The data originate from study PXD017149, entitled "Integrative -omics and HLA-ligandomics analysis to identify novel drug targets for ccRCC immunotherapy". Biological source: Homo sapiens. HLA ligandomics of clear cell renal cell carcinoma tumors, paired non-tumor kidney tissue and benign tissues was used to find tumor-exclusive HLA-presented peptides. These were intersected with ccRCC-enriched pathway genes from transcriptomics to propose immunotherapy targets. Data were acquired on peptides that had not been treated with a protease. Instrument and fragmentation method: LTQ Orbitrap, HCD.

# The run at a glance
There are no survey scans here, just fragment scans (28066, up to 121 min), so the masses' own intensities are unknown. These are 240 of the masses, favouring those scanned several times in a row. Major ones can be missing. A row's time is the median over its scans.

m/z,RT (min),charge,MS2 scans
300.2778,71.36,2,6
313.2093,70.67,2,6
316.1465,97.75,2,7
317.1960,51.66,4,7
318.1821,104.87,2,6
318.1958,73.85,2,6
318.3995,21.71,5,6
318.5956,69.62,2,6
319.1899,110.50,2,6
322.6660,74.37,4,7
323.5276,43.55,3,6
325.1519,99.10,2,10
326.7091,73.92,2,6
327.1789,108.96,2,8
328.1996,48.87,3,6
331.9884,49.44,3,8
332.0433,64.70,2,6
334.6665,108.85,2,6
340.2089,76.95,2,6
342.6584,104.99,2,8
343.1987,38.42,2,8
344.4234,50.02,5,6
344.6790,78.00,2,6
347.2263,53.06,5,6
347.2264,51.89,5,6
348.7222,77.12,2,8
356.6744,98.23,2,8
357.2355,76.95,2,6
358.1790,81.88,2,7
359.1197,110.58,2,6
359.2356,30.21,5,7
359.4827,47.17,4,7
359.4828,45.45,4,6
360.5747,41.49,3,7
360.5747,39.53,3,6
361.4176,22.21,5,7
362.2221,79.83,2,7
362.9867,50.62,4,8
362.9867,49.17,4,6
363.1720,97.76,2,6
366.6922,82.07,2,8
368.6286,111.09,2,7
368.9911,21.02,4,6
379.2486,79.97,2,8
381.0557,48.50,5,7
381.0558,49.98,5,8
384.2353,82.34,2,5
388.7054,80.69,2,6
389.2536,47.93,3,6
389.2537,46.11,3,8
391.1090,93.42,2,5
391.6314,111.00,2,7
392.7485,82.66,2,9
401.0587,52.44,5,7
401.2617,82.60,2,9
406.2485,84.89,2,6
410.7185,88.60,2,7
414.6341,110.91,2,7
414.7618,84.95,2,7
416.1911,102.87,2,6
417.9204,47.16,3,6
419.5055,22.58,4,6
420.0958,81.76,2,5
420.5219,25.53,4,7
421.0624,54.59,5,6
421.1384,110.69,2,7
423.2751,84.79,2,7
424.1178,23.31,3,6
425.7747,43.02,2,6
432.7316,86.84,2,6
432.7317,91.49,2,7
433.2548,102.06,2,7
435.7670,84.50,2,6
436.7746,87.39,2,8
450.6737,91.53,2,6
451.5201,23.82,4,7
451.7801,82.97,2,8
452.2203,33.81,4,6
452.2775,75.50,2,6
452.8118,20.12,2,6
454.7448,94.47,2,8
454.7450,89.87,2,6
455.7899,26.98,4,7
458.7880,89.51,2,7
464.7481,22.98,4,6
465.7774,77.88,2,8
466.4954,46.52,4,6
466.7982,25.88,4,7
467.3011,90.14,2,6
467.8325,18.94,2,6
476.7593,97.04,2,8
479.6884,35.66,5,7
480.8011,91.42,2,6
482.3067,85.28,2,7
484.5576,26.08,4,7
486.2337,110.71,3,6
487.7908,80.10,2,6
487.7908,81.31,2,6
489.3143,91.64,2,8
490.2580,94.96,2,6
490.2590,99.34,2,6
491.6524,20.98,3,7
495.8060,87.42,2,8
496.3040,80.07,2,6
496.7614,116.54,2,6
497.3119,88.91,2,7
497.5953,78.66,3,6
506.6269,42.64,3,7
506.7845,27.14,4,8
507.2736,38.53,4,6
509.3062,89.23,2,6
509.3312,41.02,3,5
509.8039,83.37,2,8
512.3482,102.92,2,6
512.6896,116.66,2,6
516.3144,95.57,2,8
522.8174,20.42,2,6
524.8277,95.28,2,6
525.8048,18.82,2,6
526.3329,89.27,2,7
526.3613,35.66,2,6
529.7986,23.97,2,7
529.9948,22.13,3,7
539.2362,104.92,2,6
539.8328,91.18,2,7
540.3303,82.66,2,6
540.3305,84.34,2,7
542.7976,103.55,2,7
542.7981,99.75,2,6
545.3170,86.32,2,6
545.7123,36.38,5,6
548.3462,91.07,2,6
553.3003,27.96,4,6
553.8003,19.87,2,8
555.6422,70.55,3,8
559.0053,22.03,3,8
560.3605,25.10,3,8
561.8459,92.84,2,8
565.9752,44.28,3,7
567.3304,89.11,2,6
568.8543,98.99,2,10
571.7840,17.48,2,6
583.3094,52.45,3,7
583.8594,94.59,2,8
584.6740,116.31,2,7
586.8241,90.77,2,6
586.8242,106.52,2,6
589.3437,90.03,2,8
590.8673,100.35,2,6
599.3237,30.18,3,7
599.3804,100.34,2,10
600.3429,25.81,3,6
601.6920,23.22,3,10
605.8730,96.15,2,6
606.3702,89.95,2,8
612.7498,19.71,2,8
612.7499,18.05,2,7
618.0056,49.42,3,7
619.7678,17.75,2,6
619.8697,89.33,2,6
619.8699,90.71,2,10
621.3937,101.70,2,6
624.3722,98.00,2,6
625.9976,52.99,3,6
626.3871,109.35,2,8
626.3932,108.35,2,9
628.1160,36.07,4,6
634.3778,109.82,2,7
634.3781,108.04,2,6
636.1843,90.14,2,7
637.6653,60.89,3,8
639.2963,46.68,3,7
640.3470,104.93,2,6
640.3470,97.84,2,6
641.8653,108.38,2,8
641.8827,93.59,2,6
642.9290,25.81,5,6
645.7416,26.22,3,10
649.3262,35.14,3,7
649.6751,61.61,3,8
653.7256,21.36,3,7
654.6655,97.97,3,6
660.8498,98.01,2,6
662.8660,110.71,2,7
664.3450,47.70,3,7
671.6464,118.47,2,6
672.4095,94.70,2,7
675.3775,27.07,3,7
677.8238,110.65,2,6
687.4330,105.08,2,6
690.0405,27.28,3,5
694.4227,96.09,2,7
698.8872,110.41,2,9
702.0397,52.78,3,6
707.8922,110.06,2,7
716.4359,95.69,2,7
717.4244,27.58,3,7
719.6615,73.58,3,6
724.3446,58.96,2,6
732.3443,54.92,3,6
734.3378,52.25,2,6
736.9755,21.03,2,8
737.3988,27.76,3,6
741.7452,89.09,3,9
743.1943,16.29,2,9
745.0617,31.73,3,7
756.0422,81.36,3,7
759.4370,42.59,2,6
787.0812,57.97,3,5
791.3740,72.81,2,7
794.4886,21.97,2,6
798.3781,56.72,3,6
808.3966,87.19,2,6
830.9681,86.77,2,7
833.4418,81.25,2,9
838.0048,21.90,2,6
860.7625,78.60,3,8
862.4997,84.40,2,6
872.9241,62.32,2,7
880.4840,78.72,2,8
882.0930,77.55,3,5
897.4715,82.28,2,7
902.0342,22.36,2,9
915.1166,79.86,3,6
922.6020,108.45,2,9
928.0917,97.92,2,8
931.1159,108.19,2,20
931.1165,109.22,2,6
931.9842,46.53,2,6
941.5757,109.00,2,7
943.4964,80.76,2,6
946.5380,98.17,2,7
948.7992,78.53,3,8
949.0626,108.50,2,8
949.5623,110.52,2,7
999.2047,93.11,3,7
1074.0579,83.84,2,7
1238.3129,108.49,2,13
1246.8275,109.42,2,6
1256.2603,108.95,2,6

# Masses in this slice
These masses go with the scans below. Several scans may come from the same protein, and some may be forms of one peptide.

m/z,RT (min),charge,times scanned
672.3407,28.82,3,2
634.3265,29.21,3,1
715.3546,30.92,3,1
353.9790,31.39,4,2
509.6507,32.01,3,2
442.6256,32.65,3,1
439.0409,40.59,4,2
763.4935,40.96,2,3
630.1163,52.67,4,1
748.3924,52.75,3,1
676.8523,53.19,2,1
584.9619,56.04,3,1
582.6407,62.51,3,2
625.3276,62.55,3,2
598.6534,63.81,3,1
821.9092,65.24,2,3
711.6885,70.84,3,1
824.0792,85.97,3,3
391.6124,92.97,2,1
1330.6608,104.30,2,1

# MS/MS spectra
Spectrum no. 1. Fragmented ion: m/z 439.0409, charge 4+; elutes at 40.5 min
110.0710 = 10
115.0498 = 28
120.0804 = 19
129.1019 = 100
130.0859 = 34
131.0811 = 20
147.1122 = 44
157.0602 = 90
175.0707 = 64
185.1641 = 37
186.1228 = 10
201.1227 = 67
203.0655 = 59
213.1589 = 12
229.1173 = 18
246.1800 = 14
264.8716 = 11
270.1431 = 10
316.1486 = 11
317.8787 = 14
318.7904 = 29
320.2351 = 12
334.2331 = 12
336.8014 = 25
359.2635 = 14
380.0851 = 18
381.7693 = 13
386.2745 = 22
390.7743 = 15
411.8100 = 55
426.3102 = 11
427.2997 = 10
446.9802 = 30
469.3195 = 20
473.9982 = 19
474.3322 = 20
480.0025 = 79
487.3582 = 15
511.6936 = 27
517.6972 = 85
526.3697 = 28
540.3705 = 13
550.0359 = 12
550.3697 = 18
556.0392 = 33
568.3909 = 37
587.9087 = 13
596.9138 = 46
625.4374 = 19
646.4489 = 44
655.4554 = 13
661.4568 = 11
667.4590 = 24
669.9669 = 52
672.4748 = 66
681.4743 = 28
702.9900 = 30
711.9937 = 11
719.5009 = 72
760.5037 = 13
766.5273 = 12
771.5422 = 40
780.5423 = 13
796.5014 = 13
Top hit: SDIVIRAKVVGKKLVK
Conf.: 99%
Source protein: Metalloproteinase inhibitor 3 (TIMP3, P35625)
Peak annotations: y1-H2O (129.1019); y14 3+ (517.6972); y13 3+ (480.0025); y13 2+ (719.5009); int(DI-CO) (201.1227); y6 (672.4748); a2 (175.0707); b2 (203.0655); y12 2+ (669.9669); y1 (147.1122); y7 (771.5422); int(IV-CO) (185.1641); y1-NH3 (130.0859); y15 3+ (556.0392); y12 3+ (446.9802); y7 2+ (386.2745); int(IRAK) (469.3195); int(DI) (229.1173); y4 (487.3582); y3 (359.2635); y2 (246.1800); int(IV) (213.1589); y12-NH3 2+ (661.4568); b3 (316.1486); int(GK) (186.1228); y8-NH3 2+ (427.2997)

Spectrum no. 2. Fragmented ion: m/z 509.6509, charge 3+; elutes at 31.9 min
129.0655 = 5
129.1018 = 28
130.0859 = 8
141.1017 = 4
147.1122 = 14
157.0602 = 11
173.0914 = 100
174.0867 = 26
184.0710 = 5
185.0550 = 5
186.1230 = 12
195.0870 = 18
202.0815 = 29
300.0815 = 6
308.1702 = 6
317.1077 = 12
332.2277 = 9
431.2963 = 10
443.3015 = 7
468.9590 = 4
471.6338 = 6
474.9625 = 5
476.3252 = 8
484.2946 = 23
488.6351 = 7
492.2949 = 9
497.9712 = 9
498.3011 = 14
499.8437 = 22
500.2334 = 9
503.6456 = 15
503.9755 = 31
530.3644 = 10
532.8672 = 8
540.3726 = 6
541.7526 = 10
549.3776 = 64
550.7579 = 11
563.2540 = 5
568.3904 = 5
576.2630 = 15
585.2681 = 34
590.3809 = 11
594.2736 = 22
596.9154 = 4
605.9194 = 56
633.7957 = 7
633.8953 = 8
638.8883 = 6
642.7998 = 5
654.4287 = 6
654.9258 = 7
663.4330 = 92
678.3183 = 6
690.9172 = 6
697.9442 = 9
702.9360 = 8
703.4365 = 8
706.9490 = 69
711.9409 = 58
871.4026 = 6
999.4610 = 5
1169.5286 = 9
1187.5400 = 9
Top hit: NSDIVIRAKVVGKK
Conf.: 99%
Source protein: Metalloproteinase inhibitor 3 (TIMP3, P35625)
Peak annotations: y12 2+ (663.4330); y13 2+ (706.9490); y10 2+ (549.3776); y11 2+ (605.9194); parent-NH3 3+ (503.9755); b2 (202.0815); y1-H2O (129.1018); a2 (174.0867); y9 2+ (499.8437); parent-H2O 3+ (503.6456); y1 (147.1122); b3 (317.1077); int(GK) (186.1230); y5 (530.3644); y4 (431.2963); y3 (332.2277); y13-H2O 2+ (697.9442); y1-NH3 (130.0859); y8 2+ (443.3015); y12-NH3 2+ (654.9258); y12-H2O 2+ (654.4287); y13 3+ (471.6338); b3-NH3 (300.0815); b13 2+ (690.9172); b2-NH3 (185.0550); b2-H2O (184.0710)
Probable second peptide in the scan: GHLYREDQTSPAPG [z=3] - y2 (173.0914); b2 (195.0870); b3 (308.1702); b7 (871.4026); b8 (999.4610); b10 (1187.5400)

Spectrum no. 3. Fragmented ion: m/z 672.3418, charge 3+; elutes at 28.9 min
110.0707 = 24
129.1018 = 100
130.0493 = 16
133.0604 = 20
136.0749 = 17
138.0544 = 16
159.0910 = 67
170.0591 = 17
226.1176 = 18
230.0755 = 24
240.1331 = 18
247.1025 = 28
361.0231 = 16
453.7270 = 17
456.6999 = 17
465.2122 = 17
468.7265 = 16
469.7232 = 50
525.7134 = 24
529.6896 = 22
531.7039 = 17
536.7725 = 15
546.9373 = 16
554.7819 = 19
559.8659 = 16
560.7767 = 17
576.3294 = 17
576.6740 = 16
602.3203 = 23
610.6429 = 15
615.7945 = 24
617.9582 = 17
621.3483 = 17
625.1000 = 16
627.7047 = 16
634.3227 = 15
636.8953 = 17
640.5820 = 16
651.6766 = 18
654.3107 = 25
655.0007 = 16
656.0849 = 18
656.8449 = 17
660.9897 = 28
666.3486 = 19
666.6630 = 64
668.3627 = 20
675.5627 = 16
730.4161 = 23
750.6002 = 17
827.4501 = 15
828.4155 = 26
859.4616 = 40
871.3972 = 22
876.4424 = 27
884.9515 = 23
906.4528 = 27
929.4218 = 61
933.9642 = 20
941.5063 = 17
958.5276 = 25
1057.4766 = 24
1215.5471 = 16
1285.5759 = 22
Top hit: WNQRQSEQVEKNKINN
Conf.: 99%
Source protein: Clathrin light chain B (CLTB, P09497)
Peak annotations: W immonium (159.0910); parent-NH3 3+ (666.6630); b7 (929.4218); y7 (859.4616); y2 (247.1025); b14-NH3 2+ (876.4424); y15-NH3 2+ (906.4528); b13 2+ (828.4155); y8 (958.5276); b8 (1057.4766); y2-NH3 (230.0755); y6 (730.4161); y5 (602.3203); b14 2+ (884.9515); b10 (1285.5759); y1 (133.0604); b7-NH3 2+ (456.6999); y8-NH3 (941.5063); b7 2+ (465.2122)

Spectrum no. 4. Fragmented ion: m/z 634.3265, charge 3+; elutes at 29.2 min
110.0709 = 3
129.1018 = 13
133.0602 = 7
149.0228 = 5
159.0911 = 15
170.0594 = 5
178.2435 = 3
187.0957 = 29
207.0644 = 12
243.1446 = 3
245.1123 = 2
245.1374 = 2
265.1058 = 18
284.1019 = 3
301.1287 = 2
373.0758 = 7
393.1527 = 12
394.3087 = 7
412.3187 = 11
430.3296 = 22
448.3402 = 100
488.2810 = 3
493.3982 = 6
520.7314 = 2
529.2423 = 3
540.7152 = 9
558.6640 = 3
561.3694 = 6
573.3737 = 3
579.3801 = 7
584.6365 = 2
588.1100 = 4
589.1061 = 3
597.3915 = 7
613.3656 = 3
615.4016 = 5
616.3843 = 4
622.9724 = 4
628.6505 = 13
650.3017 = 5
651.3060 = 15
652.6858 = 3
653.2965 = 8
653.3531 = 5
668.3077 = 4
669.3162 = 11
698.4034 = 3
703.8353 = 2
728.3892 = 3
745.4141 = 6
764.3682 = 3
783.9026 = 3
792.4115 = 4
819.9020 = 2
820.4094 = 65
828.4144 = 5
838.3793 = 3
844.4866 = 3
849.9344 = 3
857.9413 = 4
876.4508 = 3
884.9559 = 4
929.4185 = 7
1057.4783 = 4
Relative to scan 3, the neutral mass is about 114.05 Da lighter. The peaks in common include that scan's b7, b8, b13 2+, b14 2+ and y1. Shifted by that mass: that scan's y5 to 488.2810 (y4 here), y7 to 745.4141 (y6 here), y8 to 844.4866 (y7 here).
Top hit: WNQRQSEQVEKNKIN
Conf.: 99%
Source protein: Clathrin light chain B (CLTB, P09497)
Peak annotations: W immonium (159.0911); parent-NH3 3+ (628.6505); y1 (133.0602); b7 (929.4185); y6 (745.4141); b13 2+ (828.4144); y14 2+ (857.9413); b8 (1057.4783); b14 2+ (884.9559); y13-NH3 2+ (792.4115); y7 (844.4866); b14-NH3 2+ (876.4508); y4 (488.2810); b12 2+ (764.3682); b2-NH3 (284.1019); y6-NH3 (728.3892); b8 2+ (529.2423); b13-NH3 2+ (819.9020); b2 (301.1287); b8-NH3 2+ (520.7314)

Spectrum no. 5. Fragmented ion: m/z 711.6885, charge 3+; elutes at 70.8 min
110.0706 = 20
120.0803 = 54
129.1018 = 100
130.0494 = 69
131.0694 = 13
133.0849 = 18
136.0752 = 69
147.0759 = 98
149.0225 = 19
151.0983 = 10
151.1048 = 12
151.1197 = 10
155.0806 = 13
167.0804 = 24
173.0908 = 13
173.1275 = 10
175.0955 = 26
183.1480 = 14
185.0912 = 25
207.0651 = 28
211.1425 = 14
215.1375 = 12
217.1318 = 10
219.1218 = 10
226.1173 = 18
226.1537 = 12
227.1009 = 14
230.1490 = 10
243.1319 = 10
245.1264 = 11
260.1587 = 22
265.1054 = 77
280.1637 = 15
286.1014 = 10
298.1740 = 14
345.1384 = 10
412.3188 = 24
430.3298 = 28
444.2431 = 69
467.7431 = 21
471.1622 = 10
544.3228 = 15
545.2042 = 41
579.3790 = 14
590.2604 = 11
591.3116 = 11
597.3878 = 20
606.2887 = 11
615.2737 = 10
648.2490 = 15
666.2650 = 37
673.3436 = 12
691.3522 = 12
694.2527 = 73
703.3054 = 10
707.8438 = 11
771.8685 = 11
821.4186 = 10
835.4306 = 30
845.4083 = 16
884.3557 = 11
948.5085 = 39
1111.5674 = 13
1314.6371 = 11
Top hit: KTPQGPPEIYSDTQFPSLQ
Conf.: 99%
Source protein: Protein CDV3 homolog (CDV3, Q9UKY7)
Peak annotations: y1 (147.0759); y4 (444.2431); y1-NH3 (130.0494); Y immonium (136.0752); F immonium (120.0803); b9 (948.5085); b8 (835.4306); y2 (260.1587); b15 2+ (845.4083); int(PSL-H2O) (280.1637); int(PSL) (298.1740); b10 (1111.5674); y5 (591.3116); b14 2+ (771.8685); b13 2+ (707.8438); int(PQGPPE) (606.2887); y2-NH3 (243.1319); b2 (230.1490); int(DTQ) (345.1384)

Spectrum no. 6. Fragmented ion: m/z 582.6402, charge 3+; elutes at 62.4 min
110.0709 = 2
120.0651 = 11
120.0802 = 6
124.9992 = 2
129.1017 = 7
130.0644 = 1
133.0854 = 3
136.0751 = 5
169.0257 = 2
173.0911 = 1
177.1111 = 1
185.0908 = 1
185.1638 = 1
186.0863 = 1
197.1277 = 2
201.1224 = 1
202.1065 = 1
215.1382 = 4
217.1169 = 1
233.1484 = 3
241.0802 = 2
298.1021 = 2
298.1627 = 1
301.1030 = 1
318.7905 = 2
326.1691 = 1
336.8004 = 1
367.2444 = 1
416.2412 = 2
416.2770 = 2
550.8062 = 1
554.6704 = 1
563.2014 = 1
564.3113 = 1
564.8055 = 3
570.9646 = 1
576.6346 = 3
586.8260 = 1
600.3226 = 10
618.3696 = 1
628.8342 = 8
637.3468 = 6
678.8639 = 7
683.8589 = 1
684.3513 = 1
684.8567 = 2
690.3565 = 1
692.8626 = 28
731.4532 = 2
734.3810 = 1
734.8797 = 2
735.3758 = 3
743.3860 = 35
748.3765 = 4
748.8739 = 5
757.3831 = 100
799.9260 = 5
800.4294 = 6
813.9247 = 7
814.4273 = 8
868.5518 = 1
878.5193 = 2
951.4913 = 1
Top hit: QTRRWWTLAGQEIT
Conf.: 90%
Source protein: Stabilin-1 (STAB1, Q9NY15)
Peak annotations: b12 2+ (757.3831); b11 2+ (692.8626); y1 (120.0651); b9 2+ (600.3226); b10 2+ (628.8342); y8-H2O (814.4273); b13 2+ (813.9247); b12-NH3 2+ (748.8739); b12-H2O 2+ (748.3765); y2-H2O (215.1382); b8 2+ (564.8055); y2 (233.1484); parent-H2O 3+ (576.6346); b11-NH3 2+ M+1 (684.8567); int(GQ) (186.0863); b11-H2O 2+ (683.8589); b11-NH3 2+ (684.3513)

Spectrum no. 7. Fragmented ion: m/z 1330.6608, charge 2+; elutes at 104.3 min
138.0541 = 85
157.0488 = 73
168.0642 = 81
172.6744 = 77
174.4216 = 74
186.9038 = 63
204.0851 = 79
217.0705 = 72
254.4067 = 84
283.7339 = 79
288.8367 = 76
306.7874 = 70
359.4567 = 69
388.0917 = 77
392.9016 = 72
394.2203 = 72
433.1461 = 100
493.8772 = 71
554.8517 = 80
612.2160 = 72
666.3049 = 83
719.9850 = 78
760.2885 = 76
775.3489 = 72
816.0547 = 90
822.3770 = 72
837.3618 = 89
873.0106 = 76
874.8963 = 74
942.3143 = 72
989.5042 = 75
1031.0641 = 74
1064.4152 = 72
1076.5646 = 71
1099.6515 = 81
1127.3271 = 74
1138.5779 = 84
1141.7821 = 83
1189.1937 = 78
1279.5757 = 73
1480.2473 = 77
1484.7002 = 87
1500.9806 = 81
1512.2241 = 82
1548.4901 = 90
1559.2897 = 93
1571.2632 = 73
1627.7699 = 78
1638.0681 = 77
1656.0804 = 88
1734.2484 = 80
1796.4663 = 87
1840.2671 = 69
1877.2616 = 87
Top hit: none found

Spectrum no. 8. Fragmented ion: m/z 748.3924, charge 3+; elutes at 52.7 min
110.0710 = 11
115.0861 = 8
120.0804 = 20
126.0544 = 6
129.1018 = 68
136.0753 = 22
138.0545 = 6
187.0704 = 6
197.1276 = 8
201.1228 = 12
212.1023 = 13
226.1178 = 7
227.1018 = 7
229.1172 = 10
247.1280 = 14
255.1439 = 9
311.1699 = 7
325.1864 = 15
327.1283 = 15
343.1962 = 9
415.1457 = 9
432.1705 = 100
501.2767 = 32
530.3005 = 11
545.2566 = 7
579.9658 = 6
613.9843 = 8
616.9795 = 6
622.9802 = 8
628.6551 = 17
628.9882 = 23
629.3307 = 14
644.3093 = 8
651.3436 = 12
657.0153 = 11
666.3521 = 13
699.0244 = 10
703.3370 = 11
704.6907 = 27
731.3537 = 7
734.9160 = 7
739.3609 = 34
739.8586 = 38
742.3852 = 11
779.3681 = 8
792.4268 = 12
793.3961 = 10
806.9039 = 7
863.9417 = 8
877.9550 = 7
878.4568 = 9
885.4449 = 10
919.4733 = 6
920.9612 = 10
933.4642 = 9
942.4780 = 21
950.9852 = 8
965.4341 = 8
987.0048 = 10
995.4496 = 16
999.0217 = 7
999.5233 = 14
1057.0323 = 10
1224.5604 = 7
Top hit: (ac)-TKAGSKGGNLRDKLDGNELDL
Conf.: 90%
Source protein: Leucine-rich repeat-containing protein 59 (LRRC59, Q96AG4)
Peak annotations: b18 2+ (942.4780); b3-H2O (325.1864); y2 (247.1280); b19 2+ M+1 (999.5233); b15 2+ (792.4268); parent-H2O 3+ (742.3852); y2-H2O (229.1172); b3 (343.1962); b17 2+ M+1 (878.4568); y18 2+ (950.9852); b19 2+ (999.0217); b17 2+ (877.9550); b14 2+ (734.9160)

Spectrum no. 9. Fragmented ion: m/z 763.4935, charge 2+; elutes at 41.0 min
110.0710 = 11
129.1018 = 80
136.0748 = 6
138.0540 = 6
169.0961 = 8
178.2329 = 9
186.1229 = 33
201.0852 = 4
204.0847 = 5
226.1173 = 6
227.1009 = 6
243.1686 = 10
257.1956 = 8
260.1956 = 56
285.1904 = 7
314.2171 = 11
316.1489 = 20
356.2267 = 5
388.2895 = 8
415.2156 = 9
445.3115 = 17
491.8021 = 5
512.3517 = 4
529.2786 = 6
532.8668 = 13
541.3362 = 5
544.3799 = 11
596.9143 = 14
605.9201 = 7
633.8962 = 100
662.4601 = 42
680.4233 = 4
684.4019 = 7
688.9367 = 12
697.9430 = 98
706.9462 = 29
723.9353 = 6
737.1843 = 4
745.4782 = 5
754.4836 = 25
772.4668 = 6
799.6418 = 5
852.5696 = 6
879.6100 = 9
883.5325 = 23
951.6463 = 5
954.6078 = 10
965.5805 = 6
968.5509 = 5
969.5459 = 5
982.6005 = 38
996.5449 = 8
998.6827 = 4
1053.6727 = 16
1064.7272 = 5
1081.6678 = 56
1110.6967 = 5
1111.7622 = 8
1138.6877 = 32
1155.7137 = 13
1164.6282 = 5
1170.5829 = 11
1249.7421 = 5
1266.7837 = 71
Compared with scan 1, this peptide measures about 227.16 Da lighter. The peaks in common include that scan's b3. Shifted by that mass, divided by the ion's charge: scan 1's y4 to 260.1956 (y2 here), y6 to 445.3115 (y4 here), y7 to 544.3799 (y5 here), y13 2+ to 605.9201 (y11 2+ here).
Top hit: SDIVIRAKVVGKKL
Conf.: 99%
Source protein: Metalloproteinase inhibitor 3 (TIMP3, P35625)
Peak annotations: b12 2+ (633.8962); b13 2+ (697.9430); b12 (1266.7837); y2 (260.1956); b10 (1081.6678); y12 2+ (662.4601); b9 (982.6005); int(GK) (186.1229); b11 (1138.6877); parent-H2O 2+ (754.4836); b8 (883.5325); b3 (316.1489); y4 (445.3115); a10 (1053.6727); b13-H2O 2+ (688.9367); int(GKK) (314.2171); y5 (544.3799); a9 (954.6078); y2-NH3 (243.1686); b4 (415.2156); y10 (1111.7622); int(KK) (257.1956); y3 (388.2895); b6 (684.4019); y11 2+ (605.9201); int(VGK) (285.1904); b9-NH3 (965.5805); b9 2+ (491.8021); a11 (1110.6967); b10 2+ (541.3362); y9 (998.6827)

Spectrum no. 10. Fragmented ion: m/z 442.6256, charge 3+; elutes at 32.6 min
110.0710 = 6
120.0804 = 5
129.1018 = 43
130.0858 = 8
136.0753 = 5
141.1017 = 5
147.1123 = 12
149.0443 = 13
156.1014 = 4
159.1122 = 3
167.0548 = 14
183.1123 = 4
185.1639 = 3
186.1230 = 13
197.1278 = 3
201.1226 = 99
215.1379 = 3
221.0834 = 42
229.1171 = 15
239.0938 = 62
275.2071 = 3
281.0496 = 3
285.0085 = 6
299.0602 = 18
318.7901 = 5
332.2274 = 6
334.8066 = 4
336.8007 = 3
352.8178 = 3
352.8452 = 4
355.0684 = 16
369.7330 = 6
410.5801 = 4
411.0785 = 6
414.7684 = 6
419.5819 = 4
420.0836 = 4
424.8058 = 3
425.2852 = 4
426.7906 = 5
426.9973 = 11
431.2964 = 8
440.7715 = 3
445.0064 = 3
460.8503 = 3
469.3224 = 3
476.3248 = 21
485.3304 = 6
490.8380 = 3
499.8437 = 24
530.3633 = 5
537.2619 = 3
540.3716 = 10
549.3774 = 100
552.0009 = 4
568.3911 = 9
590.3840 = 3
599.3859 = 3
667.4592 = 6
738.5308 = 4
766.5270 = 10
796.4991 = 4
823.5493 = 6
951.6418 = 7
Compared with scan 2, this peptide measures about 201.08 Da lighter. Shared peaks include that scan's y1, y3, y4, y5, y9 2+ and y10 2+. Shifted by that mass, divided by the ion's charge: scan 2's b13 2+ to 590.3840 (b11 2+ here).
Top hit: DIVIRAKVVGKK
Conf.: 98%
Source protein: Metalloproteinase inhibitor 3 (TIMP3, P35625)
Peak annotations: y10 2+ (549.3774); a2 (201.1226); y1-H2O (129.1018); y9 2+ (499.8437); b2 (229.1171); y1 (147.1123); y4 (431.2964); y1-NH3 (130.0858); y3 (332.2274); y5 (530.3633); b7 (796.4991); y2 (275.2071); int(IRAK) (469.3224); b11 2+ (590.3840)

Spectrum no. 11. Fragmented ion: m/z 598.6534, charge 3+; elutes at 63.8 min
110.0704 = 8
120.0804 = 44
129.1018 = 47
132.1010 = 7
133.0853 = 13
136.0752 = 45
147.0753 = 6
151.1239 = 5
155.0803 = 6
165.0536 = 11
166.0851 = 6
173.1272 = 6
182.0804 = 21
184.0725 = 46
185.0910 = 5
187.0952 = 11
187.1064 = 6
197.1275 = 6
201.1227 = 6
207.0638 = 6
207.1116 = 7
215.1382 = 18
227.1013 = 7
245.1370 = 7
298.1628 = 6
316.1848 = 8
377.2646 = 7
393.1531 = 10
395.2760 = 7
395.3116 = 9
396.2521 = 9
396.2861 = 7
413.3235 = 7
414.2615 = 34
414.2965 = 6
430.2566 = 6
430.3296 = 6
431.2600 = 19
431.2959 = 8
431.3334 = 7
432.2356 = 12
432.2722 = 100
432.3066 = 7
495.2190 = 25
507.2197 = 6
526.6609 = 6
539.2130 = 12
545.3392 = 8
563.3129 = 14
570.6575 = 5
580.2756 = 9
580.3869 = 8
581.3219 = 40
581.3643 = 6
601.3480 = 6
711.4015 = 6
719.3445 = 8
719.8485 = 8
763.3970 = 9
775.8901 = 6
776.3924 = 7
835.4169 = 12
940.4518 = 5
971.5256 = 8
Top hit: none found

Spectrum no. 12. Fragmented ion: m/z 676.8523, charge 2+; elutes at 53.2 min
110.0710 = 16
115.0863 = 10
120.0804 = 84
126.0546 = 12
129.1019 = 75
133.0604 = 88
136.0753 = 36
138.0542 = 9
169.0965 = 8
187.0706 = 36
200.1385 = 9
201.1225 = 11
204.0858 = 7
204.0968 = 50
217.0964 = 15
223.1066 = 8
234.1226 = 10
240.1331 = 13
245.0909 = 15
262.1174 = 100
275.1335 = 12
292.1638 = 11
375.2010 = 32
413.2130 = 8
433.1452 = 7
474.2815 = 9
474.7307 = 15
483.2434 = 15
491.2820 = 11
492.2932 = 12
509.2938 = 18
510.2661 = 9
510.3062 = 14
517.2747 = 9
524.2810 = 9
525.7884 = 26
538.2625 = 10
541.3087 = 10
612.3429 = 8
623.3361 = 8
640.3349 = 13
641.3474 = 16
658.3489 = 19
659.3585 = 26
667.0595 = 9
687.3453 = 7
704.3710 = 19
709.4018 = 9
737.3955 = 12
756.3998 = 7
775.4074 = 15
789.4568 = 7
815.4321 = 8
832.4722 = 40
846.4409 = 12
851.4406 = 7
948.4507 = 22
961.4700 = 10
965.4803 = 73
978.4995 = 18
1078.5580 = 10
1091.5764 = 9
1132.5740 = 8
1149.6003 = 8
Top hit: FNIYKANNIAAN
Conf.: 99%
Source protein: Stabilin-1 (STAB1, Q9NY15)
Peak annotations: b2 (262.1174); y1 (133.0604); F immonium (120.0804); b8 (965.4803); y2 (204.0968); y2-NH3 (187.0706); Y immonium (136.0753); b3 (375.2010); b8-NH3 (948.4507); y9 (978.4995); b8-NH3 2+ (474.7307); b8 2+ (483.2434); b2-NH3 (245.0909); b6 (737.3955); y3 (275.1335); int(YK) (292.1638); a2 (234.1226); b4 (538.2625); b9 (1078.5580); y9-NH3 (961.4700); a4 (510.2661); int(KA) (200.1385); y10 (1091.5764); a6 (709.4018); b10 (1149.6003); int(ANNI) (413.2130); y8 (815.4321); b10-NH3 (1132.5740); y7 (687.3453); b7 (851.4406)

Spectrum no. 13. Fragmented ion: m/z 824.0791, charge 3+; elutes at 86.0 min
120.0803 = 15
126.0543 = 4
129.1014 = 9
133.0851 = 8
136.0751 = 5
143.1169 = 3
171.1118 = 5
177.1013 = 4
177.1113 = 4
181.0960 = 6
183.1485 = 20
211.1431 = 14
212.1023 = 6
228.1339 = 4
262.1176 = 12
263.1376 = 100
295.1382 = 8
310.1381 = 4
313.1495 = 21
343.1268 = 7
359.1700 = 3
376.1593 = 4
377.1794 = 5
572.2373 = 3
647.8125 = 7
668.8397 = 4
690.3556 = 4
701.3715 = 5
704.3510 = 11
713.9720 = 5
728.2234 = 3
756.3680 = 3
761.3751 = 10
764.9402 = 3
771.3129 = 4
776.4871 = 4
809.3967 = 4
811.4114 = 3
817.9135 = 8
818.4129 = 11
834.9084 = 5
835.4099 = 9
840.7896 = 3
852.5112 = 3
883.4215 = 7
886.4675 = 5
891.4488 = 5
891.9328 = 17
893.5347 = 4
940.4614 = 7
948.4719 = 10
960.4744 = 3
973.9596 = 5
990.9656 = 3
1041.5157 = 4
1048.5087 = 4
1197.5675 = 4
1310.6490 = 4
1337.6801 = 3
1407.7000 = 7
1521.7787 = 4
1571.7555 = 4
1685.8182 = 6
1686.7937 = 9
Top hit: LPPDWKVSHEFAINFNPTNPF
Conf.: 90%
Source protein: Copine-2 (CPNE2, Q96FN4)
Peak annotations: y2 (263.1376); int(NPT) (313.1495); a2 (183.1485); F immonium (120.0803); b2 (211.1431); int(NF) (262.1176); b14 2+ M+1 (818.4129); b12 2+ (704.3510); b16 2+ (948.4719); int(NPT-H2O) (295.1382); b14 2+ (817.9135); b12 (1407.7000); int(NP) (212.1023); y3 (377.1794); b15 2+ (891.4488); b11 2+ (668.8397); int(PPD) (310.1381); int(IN) (228.1339); b14-NH3 2+ (809.3967); int(NFN) (376.1593); y3-H2O (359.1700)

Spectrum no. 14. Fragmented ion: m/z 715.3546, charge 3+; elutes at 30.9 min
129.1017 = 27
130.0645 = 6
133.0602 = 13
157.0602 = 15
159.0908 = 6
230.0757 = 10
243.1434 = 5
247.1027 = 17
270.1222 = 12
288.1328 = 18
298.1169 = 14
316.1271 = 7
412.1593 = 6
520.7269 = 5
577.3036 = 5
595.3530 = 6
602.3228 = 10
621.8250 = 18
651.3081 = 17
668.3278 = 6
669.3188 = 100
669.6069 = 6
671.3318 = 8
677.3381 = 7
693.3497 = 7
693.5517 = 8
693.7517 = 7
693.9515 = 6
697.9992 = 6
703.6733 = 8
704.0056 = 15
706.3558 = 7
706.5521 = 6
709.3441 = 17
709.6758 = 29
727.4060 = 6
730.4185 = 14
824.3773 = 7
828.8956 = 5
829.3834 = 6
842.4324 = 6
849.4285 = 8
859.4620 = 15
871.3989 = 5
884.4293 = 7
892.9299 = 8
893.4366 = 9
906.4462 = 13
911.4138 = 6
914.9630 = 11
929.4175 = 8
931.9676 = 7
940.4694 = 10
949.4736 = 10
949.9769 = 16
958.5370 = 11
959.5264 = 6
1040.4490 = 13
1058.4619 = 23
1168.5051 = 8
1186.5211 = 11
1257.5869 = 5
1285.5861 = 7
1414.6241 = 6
Compared with scan 3, the neutral mass is about 129.04 Da heavier. Shared peaks include scan 3's y1, y2, y5, y6, y7 and y8. Moved by the same mass, divided by the ion's charge: that scan's b7 to 1058.4619 (b8 here), b8 to 1186.5211 (b9 here), b10 to 1414.6241 (b11 here), b13 2+ to 892.9299 (b14 2+ here), b14 2+ to 949.4736 (b15 2+ here).
Top hit: EWNQRQSEQVEKNKINN
Conf.: 99%
Source protein: Clathrin light chain B (CLTB, P09497)
Peak annotations: parent-NH3 3+ (709.6758); b8 (1058.4619); a2 (288.1328); parent-H2O 3+ (709.3441); y2 (247.1027); b15 2+ M+1 (949.9769); y7 (859.4620); b2-H2O (298.1169); y6 (730.4185); y1 (133.0602); y15-NH3 2+ (906.4462); b8-H2O (1040.4490); y8 (958.5370); b9 (1186.5211); y15 2+ (914.9630); b15-H2O 2+ (940.4694); b15 2+ (949.4736); y5 (602.3228); y2-NH3 (230.0757); b14 2+ M+1 (893.4366); y14-NH3 2+ (849.4285); b9-H2O (1168.5051); b7 (929.4175); b14 2+ (892.9299); b2 (316.1271); b14-NH3 2+ (884.4293); b6-H2O (824.3773); b10 (1285.5861); b3-H2O (412.1593); W immonium (159.0908); b7-H2O (911.4138); b11 (1414.6241); y7-NH3 (842.4324); b13 2+ (828.8956); int(KN) (243.1434); b8-H2O 2+ (520.7269); a10 (1257.5869)

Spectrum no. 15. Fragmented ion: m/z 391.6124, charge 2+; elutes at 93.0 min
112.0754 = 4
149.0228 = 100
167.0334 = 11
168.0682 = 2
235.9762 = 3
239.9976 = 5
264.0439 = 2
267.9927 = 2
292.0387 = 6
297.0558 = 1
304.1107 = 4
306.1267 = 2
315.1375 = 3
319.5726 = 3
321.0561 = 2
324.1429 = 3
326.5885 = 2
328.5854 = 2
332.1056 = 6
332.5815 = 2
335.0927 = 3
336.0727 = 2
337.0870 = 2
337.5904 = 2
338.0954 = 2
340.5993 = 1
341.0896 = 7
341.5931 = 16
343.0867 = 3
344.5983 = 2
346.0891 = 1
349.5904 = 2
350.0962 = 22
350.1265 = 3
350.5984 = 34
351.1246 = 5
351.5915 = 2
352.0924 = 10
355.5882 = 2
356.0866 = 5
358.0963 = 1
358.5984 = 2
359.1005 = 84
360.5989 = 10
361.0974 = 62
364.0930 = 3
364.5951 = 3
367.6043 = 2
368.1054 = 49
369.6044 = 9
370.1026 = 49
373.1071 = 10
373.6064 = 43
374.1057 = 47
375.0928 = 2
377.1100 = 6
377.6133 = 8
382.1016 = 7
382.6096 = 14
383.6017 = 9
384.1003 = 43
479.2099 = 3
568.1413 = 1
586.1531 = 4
Top hit: no peptide assigned

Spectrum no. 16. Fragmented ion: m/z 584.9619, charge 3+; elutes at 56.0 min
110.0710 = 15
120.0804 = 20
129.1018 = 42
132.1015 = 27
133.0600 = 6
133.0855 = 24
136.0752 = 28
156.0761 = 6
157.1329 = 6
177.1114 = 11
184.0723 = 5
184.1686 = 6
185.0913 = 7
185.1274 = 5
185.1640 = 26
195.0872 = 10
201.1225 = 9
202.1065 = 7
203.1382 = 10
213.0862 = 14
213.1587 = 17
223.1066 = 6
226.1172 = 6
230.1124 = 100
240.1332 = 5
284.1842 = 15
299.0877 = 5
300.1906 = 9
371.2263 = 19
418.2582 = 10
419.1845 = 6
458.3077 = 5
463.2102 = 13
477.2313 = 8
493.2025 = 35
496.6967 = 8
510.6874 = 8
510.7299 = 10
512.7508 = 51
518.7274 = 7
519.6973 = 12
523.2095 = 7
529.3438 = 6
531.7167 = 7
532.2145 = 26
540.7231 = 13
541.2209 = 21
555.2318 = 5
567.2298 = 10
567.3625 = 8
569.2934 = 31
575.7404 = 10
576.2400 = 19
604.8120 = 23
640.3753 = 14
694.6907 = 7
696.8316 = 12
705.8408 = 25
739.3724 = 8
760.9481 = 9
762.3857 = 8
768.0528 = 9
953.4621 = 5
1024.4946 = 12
Top hit: GHM(ox)IRNVEALASDLPN
Conf.: 99%
Source protein: Stabilin-1 (STAB1, Q9NY15)
Peak annotations: y2 (230.1124); b9 2+ (512.7508); b10 2+ (569.2934); b13 2+ (705.8408); b11 2+ (604.8120); H immonium (110.0710); y2-NH3 (213.0862); b13-H2O 2+ (696.8316); b9 (1024.4946); b2 (195.0872); b8 2+ (477.2313); b14 2+ (762.3857); y1 (133.0600); b8 (953.4621)

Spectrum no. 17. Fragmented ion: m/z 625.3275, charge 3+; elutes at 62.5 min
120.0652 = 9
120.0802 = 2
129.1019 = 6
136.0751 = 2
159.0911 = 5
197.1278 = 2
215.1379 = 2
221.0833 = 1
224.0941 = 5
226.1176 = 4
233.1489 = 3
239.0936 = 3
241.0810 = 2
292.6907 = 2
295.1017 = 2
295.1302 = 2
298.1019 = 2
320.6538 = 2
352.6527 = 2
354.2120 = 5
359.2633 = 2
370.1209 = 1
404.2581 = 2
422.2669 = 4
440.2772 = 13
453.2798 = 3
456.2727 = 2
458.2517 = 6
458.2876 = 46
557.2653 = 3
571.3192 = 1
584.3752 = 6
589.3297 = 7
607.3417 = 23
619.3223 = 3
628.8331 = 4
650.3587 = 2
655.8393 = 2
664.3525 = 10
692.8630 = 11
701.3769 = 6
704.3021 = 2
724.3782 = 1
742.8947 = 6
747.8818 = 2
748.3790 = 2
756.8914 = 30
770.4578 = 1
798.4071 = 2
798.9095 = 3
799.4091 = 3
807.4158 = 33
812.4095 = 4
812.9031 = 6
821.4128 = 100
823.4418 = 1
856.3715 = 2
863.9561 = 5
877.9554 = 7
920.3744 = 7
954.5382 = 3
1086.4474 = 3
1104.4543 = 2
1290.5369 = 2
Against scan 6, this peptide measures about 128.06 Da heavier. Recurring here: that scan's y1 and y2. Shifted by that mass, divided by the ion's charge: that scan's b8 2+ to 628.8331 (b9 2+ here), b9 2+ to 664.3525 (b10 2+ here), b10 2+ to 692.8630 (b11 2+ here), b11 2+ to 756.8914 (b12 2+ here), b12 2+ to 821.4128 (b13 2+ here).
Top hit: QQTRRWWTLAGQEIT
Conf.: 90%
Source protein: Stabilin-1 (STAB1, Q9NY15)
Peak annotations: b13 2+ (821.4128); b12 2+ (756.8914); b11 2+ (692.8630); b10 2+ (664.3525); y1 (120.0652); b14 2+ (877.9554); b13-NH3 2+ (812.9031); W immonium (159.0911); b9 2+ (628.8331); b13-H2O 2+ (812.4095); y2 (233.1489); parent-H2O 3+ (619.3223); y2-H2O (215.1379); b12-NH3 2+ (748.3790); b12-H2O 2+ (747.8818); b10-NH3 2+ (655.8393)
Probable second peptide in the scan: DGRDIM(ox)TDPSWPQKVI [z=3] - y3 (359.2633); b5 (557.2653); y5 (584.3752); b6 (704.3021); y6 (770.4578); b8 (920.3744); y8 (954.5382); b10 (1104.4543); b11 (1290.5369)

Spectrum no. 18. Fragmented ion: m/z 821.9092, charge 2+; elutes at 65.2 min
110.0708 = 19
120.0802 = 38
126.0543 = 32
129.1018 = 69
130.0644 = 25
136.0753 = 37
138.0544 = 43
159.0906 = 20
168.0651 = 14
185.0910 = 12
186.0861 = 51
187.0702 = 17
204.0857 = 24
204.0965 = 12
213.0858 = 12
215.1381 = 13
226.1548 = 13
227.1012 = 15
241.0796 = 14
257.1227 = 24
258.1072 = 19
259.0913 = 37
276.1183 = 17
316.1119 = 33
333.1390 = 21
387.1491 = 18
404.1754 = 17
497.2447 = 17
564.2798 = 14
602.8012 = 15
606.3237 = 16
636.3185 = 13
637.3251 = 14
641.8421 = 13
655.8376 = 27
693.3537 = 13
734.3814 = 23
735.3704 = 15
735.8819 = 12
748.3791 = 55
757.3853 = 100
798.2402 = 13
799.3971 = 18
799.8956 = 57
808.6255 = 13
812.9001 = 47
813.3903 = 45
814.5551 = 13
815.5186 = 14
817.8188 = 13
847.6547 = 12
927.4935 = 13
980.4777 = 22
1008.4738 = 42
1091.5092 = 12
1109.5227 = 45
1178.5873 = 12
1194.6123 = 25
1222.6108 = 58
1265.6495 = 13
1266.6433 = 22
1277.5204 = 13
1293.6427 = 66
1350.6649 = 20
Top hit: (pyro)-QQTRRWWTLAGQE
Conf.: 90%
Source protein: Stabilin-1 (STAB1, Q9NY15)
Peak annotations: y12-H2O 2+ (757.3853); b10-NH3 (1293.6427); b9-NH3 (1222.6108); b12 2+ (748.3791); int(GQ) (186.0861); parent-H2O 2+ (812.9001); parent-NH3 2+ (813.3903); b8-NH3 (1109.5227); b7-NH3 (1008.4738); y2-NH3 (259.0913); y3-NH3 (316.1119); b10 2+ (655.8376); int(AGQ) (257.1227); y3 (333.1390); W immonium (159.0906); b11-NH3 (1350.6649); y2-H2O (258.1072); y4-NH3 (387.1491); y4 (404.1754); b4 (497.2447); y2 (276.1183); int(TL) (215.1381); b5-NH3 (636.3185); y11-H2O 2+ (693.3537)

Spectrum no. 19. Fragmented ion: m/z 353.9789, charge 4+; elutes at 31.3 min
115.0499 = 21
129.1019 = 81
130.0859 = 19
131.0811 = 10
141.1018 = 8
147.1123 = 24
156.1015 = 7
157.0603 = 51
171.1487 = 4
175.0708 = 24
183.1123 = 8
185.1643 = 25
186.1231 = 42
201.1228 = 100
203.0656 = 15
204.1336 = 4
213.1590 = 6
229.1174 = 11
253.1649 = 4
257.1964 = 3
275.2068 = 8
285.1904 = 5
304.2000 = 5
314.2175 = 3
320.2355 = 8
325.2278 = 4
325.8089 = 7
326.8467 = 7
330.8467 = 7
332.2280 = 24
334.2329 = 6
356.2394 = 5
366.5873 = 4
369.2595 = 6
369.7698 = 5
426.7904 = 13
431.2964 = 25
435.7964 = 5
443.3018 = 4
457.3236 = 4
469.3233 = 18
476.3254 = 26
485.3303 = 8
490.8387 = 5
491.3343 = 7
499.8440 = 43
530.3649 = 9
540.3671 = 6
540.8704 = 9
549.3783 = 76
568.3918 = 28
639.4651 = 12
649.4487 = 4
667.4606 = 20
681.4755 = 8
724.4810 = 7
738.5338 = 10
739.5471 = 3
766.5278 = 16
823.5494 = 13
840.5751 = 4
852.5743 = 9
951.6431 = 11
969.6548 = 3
Against scan 10, the neutral mass is about 87.03 Da heavier. Recurring here: that scan's y1, y2, y3, y4, y5, y9 2+ and y10 2+.
Top hit: SDIVIRAKVVGKK
Conf.: 99%
Source protein: Metalloproteinase inhibitor 3 (TIMP3, P35625)
Peak annotations: y1-H2O (129.1019); y10 2+ (549.3783); y9 2+ (499.8440); y4 (431.2964); y3 (332.2280); a2 (175.0708); y1 (147.1123); y1-NH3 (130.0859); int(IRAK) (469.3233); b2 (203.0656); y5 (530.3649); y2 (275.2068); y9-NH3 2+ (491.3343); int(VIR) (369.2595); int(RAK) (356.2394); int(VGK) (285.1904); y8 2+ (443.3018); y10 3+ (366.5873); y2-H2O (257.1964); y3-H2O (314.2175)

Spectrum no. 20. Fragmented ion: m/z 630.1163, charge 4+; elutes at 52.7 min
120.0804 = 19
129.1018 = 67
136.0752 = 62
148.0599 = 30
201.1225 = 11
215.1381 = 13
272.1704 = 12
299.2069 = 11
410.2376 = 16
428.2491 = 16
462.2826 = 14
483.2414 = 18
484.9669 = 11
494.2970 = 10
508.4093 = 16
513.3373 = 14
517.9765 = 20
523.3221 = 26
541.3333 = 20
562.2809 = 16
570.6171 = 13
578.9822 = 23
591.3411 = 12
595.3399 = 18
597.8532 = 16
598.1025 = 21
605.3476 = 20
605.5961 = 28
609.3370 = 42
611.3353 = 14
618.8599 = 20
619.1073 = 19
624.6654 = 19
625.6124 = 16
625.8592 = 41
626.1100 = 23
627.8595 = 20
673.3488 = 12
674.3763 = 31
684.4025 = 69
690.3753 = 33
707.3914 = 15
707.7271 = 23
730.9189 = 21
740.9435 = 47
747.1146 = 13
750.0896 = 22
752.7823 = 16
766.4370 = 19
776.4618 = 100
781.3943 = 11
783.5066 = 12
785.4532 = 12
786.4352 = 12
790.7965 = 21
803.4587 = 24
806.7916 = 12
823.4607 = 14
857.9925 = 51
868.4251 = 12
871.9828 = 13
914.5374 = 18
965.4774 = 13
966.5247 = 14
Top hit: VGIKKKEERADLIAYLKKATNE
Conf.: 99%
Source protein: Cytochrome c (CYCS, P99999)
Peak annotations: b14 2+ (776.4618); b12 2+ (684.4025); a2 (129.1018); Y immonium (136.0752); b15 2+ (857.9925); b13 2+ (740.9435); parent-NH3 4+ (625.8592); y6 (690.3753); y1 (148.0599); y21 4+ M+1 (605.5961); y7 (803.4587); parent-NH3 4+ M+1 (626.1100); y15 3+ (578.9822); y18 3+ M+1 (707.7271); y19 3+ (750.0896); b21 3+ (790.7965); b11 2+ (627.8595); b14 3+ (517.9765); b11-H2O 2+ (618.8599); y21 4+ (605.3476); b16 2+ (914.5374); y5 (562.2809); parent-H2O 4+ (625.6124); b20 3+ (752.7823); y18 3+ (707.3914); y8 (966.5247); y6-NH3 (673.3488); y21 3+ (806.7916); y7-NH3 (786.4352); y7-H2O (785.4532); b7 (783.5066); int(GIK) (299.2069); b13 3+ (494.2970)

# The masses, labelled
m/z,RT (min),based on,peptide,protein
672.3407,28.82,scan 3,WNQRQSEQVEKNKINN,CLTB
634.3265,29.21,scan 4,WNQRQSEQVEKNKIN,CLTB
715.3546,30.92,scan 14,EWNQRQSEQVEKNKINN,CLTB
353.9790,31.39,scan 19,SDIVIRAKVVGKK,TIMP3
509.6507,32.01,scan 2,NSDIVIRAKVVGKK,TIMP3
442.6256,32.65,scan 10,DIVIRAKVVGKK,TIMP3
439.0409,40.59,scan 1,SDIVIRAKVVGKKLVK,TIMP3
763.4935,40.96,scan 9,SDIVIRAKVVGKKL,TIMP3
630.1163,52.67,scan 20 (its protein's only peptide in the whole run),VGIKKKEERADLIAYLKKATNE,CYCS (rests on one peptide)
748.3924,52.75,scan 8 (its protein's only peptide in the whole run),(ac)-TKAGSKGGNLRDKLDGNELDL,LRRC59 (rests on one peptide)
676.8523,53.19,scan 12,FNIYKANNIAAN,STAB1
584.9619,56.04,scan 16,GHM(ox)IRNVEALASDLPN,STAB1
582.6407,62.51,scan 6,QTRRWWTLAGQEIT,STAB1
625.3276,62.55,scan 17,QQTRRWWTLAGQEIT,STAB1
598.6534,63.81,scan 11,no label,-
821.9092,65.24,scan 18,(pyro)-QQTRRWWTLAGQE,STAB1
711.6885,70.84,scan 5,KTPQGPPEIYSDTQFPSLQ,CDV3
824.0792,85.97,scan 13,LPPDWKVSHEFAINFNPTNPF,CPNE2
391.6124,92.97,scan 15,no label,-
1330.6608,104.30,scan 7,no label,-

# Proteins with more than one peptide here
- Scans 1, 2, 9, 10 and 19: 5 peptides of Metalloproteinase inhibitor 3 (TIMP3, P35625). These scans cover residues 37-53 of its 211 residues.
- Scans 3, 4 and 14: 3 peptides of Clathrin light chain B (CLTB, P09497). These scans cover residues 138-154 of its 229 residues.
- Scans 6, 12, 16, 17 and 18: 5 peptides of Stabilin-1 (STAB1, Q9NY15). These scans cover residues 438-452, 473-484 and 1797-1812 of its 2570 residues.